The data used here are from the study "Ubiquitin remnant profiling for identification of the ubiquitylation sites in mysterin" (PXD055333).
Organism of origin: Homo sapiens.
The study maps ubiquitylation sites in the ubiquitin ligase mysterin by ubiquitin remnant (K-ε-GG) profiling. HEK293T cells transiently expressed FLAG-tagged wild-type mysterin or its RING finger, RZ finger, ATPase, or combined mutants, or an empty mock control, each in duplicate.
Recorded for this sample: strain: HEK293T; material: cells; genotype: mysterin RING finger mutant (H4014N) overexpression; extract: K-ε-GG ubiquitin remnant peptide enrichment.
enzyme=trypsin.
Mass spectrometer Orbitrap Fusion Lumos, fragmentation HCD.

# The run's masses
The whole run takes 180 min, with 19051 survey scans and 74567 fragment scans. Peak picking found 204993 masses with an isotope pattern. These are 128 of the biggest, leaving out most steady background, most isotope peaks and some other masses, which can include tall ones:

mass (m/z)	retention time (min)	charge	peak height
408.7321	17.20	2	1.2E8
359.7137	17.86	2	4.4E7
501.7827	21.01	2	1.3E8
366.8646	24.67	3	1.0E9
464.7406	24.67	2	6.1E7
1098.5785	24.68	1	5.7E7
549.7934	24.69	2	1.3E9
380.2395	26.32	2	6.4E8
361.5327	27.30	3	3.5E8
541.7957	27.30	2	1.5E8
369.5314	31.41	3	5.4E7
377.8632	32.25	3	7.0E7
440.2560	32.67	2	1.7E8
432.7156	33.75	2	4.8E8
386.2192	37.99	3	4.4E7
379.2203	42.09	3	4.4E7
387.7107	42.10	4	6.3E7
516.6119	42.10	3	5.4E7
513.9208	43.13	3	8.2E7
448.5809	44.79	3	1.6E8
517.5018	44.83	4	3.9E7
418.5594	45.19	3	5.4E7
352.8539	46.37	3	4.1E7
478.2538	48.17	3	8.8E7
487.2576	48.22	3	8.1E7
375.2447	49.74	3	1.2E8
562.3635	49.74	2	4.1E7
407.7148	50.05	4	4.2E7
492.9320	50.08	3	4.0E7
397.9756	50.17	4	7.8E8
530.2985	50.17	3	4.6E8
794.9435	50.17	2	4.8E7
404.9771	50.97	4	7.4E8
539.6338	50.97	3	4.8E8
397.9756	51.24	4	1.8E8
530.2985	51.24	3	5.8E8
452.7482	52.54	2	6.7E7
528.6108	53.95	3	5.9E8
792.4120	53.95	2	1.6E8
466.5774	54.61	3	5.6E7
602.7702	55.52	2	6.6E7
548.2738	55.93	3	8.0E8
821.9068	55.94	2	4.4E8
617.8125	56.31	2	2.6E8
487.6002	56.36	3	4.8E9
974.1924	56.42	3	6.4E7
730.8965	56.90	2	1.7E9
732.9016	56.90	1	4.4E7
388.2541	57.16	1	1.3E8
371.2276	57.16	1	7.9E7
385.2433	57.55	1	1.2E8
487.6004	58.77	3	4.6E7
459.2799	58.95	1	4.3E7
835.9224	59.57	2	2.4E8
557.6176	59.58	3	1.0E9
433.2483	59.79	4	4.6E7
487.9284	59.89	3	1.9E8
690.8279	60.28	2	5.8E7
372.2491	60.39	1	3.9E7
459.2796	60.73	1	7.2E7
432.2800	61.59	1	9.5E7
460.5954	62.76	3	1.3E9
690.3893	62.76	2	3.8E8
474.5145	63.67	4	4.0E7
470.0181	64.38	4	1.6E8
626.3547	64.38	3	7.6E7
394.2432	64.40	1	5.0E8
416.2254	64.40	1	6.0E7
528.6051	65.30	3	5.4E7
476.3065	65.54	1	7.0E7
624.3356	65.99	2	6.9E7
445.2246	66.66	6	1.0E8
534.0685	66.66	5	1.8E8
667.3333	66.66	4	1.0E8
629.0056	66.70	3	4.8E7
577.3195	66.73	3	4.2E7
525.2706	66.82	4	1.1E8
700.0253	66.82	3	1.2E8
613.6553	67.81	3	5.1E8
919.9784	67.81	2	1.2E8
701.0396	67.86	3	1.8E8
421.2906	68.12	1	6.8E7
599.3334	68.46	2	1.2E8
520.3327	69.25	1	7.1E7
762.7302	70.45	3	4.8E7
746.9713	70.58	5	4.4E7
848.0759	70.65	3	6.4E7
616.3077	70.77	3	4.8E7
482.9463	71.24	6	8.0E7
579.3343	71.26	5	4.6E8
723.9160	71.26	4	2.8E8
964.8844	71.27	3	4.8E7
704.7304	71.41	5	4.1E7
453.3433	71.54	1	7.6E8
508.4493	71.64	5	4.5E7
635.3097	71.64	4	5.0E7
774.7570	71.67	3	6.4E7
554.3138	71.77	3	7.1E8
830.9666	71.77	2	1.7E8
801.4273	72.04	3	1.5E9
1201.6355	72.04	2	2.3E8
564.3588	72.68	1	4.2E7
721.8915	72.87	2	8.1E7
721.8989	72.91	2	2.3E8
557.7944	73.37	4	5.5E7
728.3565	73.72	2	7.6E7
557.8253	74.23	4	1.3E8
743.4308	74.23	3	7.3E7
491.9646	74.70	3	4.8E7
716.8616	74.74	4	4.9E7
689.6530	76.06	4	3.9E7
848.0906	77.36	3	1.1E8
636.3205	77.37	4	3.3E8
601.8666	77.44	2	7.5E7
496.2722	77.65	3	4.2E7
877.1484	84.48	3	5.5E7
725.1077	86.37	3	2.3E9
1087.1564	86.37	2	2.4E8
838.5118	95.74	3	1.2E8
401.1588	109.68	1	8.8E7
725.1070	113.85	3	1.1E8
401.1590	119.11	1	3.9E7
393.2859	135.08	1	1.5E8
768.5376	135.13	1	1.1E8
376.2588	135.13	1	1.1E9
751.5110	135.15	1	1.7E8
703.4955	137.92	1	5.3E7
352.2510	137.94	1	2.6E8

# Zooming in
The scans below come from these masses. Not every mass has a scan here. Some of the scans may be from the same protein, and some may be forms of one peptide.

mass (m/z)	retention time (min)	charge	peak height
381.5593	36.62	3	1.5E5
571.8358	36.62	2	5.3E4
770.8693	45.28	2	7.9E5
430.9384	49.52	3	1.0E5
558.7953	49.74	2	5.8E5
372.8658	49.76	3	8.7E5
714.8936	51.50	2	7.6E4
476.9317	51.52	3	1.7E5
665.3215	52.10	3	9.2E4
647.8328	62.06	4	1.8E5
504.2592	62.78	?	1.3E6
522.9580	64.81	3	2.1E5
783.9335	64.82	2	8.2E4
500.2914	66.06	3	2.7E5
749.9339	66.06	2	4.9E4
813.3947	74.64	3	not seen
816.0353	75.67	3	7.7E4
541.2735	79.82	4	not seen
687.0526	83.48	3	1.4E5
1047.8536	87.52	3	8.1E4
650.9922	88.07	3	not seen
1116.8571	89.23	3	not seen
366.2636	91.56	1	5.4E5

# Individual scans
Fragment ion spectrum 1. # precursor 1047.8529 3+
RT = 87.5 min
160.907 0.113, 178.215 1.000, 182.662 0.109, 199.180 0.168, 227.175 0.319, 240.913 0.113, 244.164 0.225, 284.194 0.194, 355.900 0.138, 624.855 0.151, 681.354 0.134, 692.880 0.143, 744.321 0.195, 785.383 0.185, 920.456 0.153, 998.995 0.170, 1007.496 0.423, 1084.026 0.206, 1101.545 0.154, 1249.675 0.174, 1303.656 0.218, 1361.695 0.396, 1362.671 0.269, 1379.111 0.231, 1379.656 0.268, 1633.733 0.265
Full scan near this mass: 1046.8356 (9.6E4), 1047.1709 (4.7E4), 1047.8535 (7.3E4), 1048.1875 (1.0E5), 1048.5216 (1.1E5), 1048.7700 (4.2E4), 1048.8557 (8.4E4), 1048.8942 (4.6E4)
Annotated peaks: 199.180 (a_2) | 227.175 (b_2) | 244.164 (y_2) | 284.194 (b_3) | 744.321 (internal PTEETW) | 785.383 (y_6) | 998.995 (y_16-NH3++) | 1007.496 (y_16++) | 1303.656 (y_9) | 1633.733 (y_12)
Assignment: ILGTPTEETWPGILSNEEFK(+114.04)TYNYPK
ID confidence: good

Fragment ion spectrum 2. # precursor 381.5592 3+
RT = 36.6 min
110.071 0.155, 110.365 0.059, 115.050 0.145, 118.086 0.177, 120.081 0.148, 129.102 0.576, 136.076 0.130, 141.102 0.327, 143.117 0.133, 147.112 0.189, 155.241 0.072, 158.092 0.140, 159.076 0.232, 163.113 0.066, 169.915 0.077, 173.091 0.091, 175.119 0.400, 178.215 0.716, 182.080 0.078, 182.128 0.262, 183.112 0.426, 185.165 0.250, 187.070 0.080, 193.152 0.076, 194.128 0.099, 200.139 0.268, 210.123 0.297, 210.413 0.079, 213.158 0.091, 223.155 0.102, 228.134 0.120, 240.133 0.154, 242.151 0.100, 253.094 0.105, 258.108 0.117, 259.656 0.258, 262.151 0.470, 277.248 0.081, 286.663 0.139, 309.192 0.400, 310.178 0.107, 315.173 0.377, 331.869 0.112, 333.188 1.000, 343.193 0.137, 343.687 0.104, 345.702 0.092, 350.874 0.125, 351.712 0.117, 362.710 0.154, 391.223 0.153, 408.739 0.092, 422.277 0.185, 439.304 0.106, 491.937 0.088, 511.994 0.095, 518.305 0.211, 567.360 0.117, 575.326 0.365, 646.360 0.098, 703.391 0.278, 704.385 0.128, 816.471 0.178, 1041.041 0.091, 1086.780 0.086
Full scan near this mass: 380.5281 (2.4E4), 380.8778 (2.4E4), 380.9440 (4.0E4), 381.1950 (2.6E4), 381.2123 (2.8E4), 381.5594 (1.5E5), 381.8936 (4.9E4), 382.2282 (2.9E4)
Annotated peaks: 158.092 (y_1-NH3) | 175.119 (y_1) | 200.139 (a_2) | 210.123 (b_2-H2O) | 228.134 (b_2) | 262.151 (y_2) | 309.192 (b_3-H2O) | 310.178 (b_3-NH3) | 333.188 (y_3) | 343.193 (y_5-H2O++) | 343.687 (y_5-NH3++) | 408.739 (y_6++) | 422.277 (b_4-H2O) | 575.326 (y_4) | 703.391 (y_5) | 816.471 (y_6)
Assignment: QVVLQK(+114.04)ASR
ID confidence: firm

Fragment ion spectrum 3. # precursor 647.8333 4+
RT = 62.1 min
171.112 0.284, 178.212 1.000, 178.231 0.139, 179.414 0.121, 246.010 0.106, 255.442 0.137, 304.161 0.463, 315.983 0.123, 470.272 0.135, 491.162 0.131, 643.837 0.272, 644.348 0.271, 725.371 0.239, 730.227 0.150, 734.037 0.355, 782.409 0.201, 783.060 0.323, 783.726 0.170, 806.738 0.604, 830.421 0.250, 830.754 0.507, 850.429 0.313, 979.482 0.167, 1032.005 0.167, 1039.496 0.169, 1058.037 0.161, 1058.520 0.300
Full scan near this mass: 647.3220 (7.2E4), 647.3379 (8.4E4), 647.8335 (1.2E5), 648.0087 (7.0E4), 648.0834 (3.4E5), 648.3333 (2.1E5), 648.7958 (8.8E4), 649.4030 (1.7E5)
Annotated peaks: 171.112 (b_2) | 304.161 (y_2) | 643.837 (y_11++) | 725.371 (y_12++) | 734.037 (y_17+++) | 783.060 (y_18+++) | 806.738 (y_19+++) | 830.421 (y_20+++) | 830.754 (y_20+++ 13C) | 979.482 (y_16++)
Assignment: VAAFK(+114.04)EEHIYPTIIGTERDER
ID confidence: good

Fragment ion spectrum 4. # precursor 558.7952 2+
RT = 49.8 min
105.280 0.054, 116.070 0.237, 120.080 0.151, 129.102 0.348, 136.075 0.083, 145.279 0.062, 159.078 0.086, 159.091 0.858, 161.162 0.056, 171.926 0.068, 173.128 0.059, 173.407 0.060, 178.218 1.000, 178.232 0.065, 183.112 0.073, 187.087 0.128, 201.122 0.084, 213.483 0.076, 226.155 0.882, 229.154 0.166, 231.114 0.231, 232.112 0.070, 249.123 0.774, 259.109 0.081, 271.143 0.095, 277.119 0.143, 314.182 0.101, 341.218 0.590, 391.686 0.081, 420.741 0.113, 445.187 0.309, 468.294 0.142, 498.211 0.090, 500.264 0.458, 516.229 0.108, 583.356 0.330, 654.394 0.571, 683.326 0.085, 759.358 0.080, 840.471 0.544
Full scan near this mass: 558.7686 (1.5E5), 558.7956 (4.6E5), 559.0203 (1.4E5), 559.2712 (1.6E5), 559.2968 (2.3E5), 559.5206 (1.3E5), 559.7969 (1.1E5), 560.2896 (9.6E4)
Annotated peaks: 116.070 (y_1) | 120.080 (F immonium) | 159.091 (W immonium) | 226.155 (y_2-H2O) | 249.123 (a_2) | 259.109 (b_2-H2O) | 277.119 (b_2) | 314.182 (internal AK(+114.04)) | 341.218 (y_3) | 420.741 (y_6++) | 445.187 (b_3-H2O) | 468.294 (internal K(+114.04)PK) | 500.264 (internal WAK(+114.04)) | 516.229 (b_4-H2O) | 583.356 (y_4) | 654.394 (y_5) | 840.471 (y_6)
Assignment: EFWAK(+114.04)PKP
ID confidence: firm

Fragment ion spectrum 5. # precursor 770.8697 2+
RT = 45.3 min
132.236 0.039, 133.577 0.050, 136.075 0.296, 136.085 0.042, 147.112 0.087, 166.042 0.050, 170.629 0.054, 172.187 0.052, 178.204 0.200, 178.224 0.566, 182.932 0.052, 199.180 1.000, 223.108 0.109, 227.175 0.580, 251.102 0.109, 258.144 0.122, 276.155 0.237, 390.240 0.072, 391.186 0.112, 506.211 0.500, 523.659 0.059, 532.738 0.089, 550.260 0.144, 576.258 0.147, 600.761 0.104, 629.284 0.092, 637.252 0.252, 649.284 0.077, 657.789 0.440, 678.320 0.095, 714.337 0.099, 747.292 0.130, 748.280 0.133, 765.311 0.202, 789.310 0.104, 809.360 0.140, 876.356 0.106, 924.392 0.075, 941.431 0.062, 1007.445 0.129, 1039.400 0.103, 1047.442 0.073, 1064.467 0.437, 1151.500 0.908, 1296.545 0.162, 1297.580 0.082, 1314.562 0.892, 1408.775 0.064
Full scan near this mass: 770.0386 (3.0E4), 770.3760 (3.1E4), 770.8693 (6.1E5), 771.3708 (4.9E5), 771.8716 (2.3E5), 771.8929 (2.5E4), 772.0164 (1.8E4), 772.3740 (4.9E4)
Annotated peaks: nothing assigned
Assignment: not identified

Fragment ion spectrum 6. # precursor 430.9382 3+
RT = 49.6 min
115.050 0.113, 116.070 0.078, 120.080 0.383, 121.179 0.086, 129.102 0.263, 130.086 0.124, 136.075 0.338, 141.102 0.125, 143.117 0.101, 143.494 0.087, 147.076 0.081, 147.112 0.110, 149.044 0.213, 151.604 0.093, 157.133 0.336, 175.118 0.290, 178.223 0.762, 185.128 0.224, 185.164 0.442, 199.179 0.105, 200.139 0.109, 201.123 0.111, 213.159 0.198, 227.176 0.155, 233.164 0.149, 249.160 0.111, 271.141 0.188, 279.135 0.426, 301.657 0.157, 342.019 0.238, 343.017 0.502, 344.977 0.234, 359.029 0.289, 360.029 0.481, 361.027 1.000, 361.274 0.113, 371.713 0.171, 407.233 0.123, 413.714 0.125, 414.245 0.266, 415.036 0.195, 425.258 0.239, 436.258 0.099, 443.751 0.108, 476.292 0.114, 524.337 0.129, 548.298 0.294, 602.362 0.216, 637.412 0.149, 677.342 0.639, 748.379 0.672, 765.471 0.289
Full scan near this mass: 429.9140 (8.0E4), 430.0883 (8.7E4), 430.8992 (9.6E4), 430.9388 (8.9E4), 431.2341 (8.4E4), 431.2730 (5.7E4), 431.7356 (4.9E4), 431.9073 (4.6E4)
Annotated peaks: 175.118 (y_1) | 185.164 (a_2) | 213.159 (b_2) | 425.258 (y_3) | 637.412 (y_5) | 765.471 (y_6)
Assignment: VLAK(+114.04)QLVHLR
ID confidence: good

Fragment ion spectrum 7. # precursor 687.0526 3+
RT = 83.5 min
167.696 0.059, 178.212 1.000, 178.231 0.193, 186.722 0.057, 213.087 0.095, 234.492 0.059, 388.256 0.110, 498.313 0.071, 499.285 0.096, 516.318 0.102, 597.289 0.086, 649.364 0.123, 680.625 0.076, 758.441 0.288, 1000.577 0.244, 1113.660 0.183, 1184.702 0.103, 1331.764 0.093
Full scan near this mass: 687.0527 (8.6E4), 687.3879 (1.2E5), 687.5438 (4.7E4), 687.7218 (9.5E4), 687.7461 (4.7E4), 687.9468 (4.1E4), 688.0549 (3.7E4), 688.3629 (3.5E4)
Annotated peaks: 213.087 (internal PD) | 388.256 (y_3) | 499.285 (y_4-NH3) | 516.318 (y_4) | 597.289 (b_6-H2O) | 758.441 (y_6) | 1000.577 (y_7) | 1113.660 (y_8) | 1184.702 (y_9) | 1331.764 (y_10)
Assignment: LPDTTSIFALK(+114.04)EIQLQK
ID confidence: good

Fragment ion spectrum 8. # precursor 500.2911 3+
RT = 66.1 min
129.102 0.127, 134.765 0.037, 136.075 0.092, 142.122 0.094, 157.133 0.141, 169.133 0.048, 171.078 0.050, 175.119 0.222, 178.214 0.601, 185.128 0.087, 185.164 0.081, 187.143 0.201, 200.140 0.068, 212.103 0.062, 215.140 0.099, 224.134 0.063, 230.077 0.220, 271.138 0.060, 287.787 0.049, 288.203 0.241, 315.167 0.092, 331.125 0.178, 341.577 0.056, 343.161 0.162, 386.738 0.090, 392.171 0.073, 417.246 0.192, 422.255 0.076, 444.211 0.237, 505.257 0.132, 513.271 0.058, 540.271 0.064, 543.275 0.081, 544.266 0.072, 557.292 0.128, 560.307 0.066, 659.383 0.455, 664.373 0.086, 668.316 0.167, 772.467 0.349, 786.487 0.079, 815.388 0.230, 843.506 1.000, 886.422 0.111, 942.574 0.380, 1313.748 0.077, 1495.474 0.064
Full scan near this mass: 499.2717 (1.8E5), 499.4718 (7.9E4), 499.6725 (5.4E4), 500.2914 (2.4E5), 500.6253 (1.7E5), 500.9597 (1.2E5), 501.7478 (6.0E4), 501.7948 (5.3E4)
Annotated peaks: 157.133 (internal AL-CO) | 175.119 (y_1) | 185.128 (internal AL) | 187.143 (a_2) | 215.140 (b_2) | 230.077 (internal DN) | 288.203 (y_2) | 331.125 (internal TDN) | 343.161 (internal DNL) | 386.738 (y_5++) | 417.246 (y_3) | 422.255 (y_6++) | 444.211 (b_4) | 540.271 (b_5-NH3) | 557.292 (b_5) | 659.383 (y_4) | 772.467 (y_5) | 843.506 (y_6) | 942.574 (y_7)
Assignment: LTDNLVALK(+114.04)EIR
ID confidence: firm

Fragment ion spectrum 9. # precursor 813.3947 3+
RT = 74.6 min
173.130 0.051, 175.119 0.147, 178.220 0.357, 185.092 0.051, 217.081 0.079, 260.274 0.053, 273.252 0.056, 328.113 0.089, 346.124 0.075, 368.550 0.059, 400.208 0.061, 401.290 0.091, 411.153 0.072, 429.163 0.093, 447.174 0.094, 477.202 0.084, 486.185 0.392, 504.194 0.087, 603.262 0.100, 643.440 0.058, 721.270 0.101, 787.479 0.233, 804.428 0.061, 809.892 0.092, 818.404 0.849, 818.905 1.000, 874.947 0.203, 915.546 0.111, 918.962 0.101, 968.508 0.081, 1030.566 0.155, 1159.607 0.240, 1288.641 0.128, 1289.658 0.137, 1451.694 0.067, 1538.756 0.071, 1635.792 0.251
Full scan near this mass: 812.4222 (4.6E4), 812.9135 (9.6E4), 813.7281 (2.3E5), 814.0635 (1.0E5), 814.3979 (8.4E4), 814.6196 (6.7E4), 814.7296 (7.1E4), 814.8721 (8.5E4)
Annotated peaks: 175.119 (y_1) | 185.092 (internal PS) | 217.081 (internal TD) | 328.113 (b_3-H2O) | 346.124 (b_3) | 401.290 (y_3) | 429.163 (b_4-H2O) | 447.174 (b_4) | 477.202 (internal PSYE) | 486.185 (b_5-H2O) | 504.194 (b_5) | 603.262 (b_6) | 721.270 (internal PSYEED) | 787.479 (y_6) | 809.892 (y_13-NH3++) | 818.404 (y_13++) | 818.905 (y_13++ 13C) | 874.947 (y_14++) | 915.546 (y_7) | 1030.566 (y_8) | 1159.607 (y_9) | 1288.641 (y_10) | 1538.756 (y_12) | 1635.792 (y_13)
Assignment: (+42.01)-STDTGVSLPSYEEDQGSK(+114.04)LIR
ID confidence: firm

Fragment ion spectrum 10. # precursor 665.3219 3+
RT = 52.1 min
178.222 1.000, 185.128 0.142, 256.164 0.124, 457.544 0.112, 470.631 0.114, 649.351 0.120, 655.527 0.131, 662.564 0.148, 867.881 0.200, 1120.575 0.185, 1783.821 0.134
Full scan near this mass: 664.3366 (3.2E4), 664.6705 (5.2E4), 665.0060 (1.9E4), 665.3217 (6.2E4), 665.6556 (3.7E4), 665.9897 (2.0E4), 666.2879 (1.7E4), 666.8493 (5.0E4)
Annotated peaks: 185.128 (b_2) | 256.164 (b_3) | 867.881 (b_17++) | 1120.575 (y_10)
Assignment: ALAAMDSDVSDGSGQSK(+114.04)LK
ID confidence: tentative

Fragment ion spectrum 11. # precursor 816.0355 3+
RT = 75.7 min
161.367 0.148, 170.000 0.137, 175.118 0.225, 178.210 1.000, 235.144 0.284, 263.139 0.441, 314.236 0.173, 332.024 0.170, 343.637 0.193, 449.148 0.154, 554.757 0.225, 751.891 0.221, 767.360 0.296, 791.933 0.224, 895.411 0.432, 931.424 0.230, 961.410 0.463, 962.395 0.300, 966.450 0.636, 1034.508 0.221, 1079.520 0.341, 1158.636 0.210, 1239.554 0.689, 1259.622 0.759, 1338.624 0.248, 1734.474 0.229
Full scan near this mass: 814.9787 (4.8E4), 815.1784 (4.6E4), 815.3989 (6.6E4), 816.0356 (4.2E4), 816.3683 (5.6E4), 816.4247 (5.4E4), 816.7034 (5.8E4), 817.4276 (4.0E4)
Annotated peaks: 175.118 (y_1) | 767.360 (y_5) | 895.411 (y_6) | 961.410 (b_7) | 966.450 (y_7) | 1079.520 (y_8) | 1239.554 (y_9) | 1338.624 (y_10)
Assignment: TK(+114.04)VDDC(+57.02)QFVC(+57.02)IAQQDYWR
ID confidence: good

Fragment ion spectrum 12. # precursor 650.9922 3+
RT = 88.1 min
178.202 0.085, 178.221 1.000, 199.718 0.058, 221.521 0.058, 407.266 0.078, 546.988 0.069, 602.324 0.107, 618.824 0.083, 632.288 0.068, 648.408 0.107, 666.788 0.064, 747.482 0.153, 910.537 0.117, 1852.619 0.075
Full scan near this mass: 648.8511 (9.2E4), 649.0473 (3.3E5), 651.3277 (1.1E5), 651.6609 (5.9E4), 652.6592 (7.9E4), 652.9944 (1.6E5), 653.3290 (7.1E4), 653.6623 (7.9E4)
Annotated peaks: 407.266 (y_3) | 648.408 (y_5) | 747.482 (y_6) | 910.537 (y_7)
Assignment: ENSK(+114.04)SSMYYVLQFLK
ID confidence: good

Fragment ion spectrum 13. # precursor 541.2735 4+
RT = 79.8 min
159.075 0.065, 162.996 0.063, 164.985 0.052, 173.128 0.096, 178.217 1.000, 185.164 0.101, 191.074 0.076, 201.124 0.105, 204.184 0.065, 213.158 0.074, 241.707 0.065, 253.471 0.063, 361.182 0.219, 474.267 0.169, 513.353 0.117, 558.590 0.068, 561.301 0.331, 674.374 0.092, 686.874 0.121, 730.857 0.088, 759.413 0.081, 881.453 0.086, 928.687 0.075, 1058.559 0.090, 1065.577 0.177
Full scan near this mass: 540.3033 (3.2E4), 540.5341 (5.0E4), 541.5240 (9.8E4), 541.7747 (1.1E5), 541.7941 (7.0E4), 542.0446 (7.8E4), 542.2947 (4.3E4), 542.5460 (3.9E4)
Annotated peaks: 173.128 (a_2) | 201.124 (b_2) | 361.182 (y_3) | 474.267 (y_4) | 561.301 (y_5) | 674.374 (y_6) | 881.453 (y_14++) | 1065.577 (y_9)
Assignment: ISAEDAMK(+114.04)HPFFLSLGER
ID confidence: good

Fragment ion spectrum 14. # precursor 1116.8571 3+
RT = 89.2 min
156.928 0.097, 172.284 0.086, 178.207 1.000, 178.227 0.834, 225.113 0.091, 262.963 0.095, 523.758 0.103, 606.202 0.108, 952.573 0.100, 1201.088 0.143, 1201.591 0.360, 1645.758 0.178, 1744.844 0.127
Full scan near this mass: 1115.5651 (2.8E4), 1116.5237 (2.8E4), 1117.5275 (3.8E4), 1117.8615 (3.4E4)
Annotated peaks: 606.202 (b_5) | 1201.088 (y_20++) | 1201.591 (y_20++ 13C) | 1645.758 (y_13) | 1744.844 (y_14)
Assignment: GC(+57.02)DC(+57.02)LVLEPSEMIVVENAK(+114.04)DNEDSILQR via the M+1 peak
ID confidence: tentative

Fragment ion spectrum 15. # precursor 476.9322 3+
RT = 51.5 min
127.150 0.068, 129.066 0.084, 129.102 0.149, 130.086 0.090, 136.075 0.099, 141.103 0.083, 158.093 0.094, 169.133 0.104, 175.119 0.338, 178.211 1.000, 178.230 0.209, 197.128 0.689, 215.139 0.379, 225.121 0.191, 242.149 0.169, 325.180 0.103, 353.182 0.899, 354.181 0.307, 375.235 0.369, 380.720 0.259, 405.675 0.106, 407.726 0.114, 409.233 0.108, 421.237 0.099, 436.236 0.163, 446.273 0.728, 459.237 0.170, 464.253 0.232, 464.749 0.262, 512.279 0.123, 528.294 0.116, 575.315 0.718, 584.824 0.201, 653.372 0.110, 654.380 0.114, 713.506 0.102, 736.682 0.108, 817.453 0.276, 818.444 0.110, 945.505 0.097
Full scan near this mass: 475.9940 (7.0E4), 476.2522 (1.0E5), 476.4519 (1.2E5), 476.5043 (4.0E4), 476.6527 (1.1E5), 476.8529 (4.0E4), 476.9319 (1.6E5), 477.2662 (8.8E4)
Annotated peaks: 158.093 (y_1-NH3) | 175.119 (y_1) | 215.139 (a_2) | 225.121 (b_2-H2O) | 242.149 (internal IQ) | 353.182 (b_3-H2O) | 375.235 (y_3) | 409.233 (y_6++) | 446.273 (y_4) | 464.253 (y_7-H2O++) | 464.749 (y_7-NH3++) | 575.315 (y_5) | 584.824 (y_9-H2O++) | 817.453 (y_6) | 945.505 (y_7)
Assignment: EIQLQK(+114.04)EASLR
ID confidence: firm

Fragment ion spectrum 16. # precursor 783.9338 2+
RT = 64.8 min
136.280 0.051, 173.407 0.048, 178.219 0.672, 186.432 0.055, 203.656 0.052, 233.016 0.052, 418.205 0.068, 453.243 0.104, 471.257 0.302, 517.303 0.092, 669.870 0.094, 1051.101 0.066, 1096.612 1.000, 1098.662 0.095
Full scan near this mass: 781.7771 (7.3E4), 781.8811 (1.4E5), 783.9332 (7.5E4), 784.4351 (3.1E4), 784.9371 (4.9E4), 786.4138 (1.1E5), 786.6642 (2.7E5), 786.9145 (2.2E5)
Annotated peaks: 418.205 (y_3) | 453.243 (b_3-H2O) | 471.257 (b_3) | 669.870 (y_10++) | 1096.612 (y_9)
Assignment: DLK(+114.04)PQNLLINER
ID confidence: good

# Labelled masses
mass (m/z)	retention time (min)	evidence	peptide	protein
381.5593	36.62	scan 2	QVVLQK(+114.04)ASR	RAPGEF6
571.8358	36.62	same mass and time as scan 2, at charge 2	QVVLQK(+114.04)ASR	RAPGEF6
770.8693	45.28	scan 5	no label	-
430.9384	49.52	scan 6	VLAK(+114.04)QLVHLR	CHMP2B
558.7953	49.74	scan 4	EFWAK(+114.04)PKP	HIGD1A
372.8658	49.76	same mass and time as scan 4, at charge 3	EFWAK(+114.04)PKP	HIGD1A
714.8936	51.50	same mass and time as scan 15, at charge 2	EIQLQK(+114.04)EASLR	CDK16
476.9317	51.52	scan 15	EIQLQK(+114.04)EASLR	CDK16
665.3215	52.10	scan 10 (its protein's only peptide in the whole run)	ALAAMDSDVSDGSGQSK(+114.04)LK (uncertain)	TIGD1, if the peptide is right (rests on one peptide)
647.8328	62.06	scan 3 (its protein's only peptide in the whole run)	VAAFK(+114.04)EEHIYPTIIGTERDER	PUS1 (rests on one peptide)
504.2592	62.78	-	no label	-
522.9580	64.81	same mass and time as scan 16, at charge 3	DLK(+114.04)PQNLLINER	CDK16 (or a close relative)
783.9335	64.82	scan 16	DLK(+114.04)PQNLLINER	CDK16 (or a close relative)
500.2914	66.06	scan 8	LTDNLVALK(+114.04)EIR	CDK16
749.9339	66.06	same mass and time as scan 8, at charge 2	LTDNLVALK(+114.04)EIR	CDK16
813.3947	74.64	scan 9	(+42.01)-STDTGVSLPSYEEDQGSK(+114.04)LIR	HIGD1A
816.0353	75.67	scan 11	TK(+114.04)VDDC(+57.02)QFVC(+57.02)IAQQDYWR	RAPGEF6
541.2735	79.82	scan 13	ISAEDAMK(+114.04)HPFFLSLGER	CDK16
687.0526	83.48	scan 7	LPDTTSIFALK(+114.04)EIQLQK	CDK16
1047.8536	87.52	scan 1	ILGTPTEETWPGILSNEEFK(+114.04)TYNYPK	CDK16
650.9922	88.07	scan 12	ENSK(+114.04)SSMYYVLQFLK	POLR3A
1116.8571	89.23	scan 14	GC(+57.02)DC(+57.02)LVLEPSEMIVVENAK(+114.04)DNEDSILQR via the M+1 peak (uncertain)	RAPGEF6, if the peptide is right
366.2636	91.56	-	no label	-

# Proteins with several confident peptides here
- Scans 1, 7, 8, 13, 15 and 16: 6 peptides of Cyclin-dependent kinase 16 (CDK16, Q00536). These scans cover residues 186-197, 286-297, 377-402, 435-452 and 456-477 of its 496 residues. 1 of the peptides could also come from a close relative.
- Scans 2 and 11: 2 peptides of Rap guanine nucleotide exchange factor 6 (RAPGEF6, Q8TEU7). These scans cover residues 361-378 and 530-538 of its 1601 residues. Scan 14 may belong here too.
- Scans 4 and 9: 2 peptides of HIG1 domain family member 1A, mitochondrial (HIGD1A, Q9Y241). These scans cover residues 2-22 and 86-93 of its 93 residues.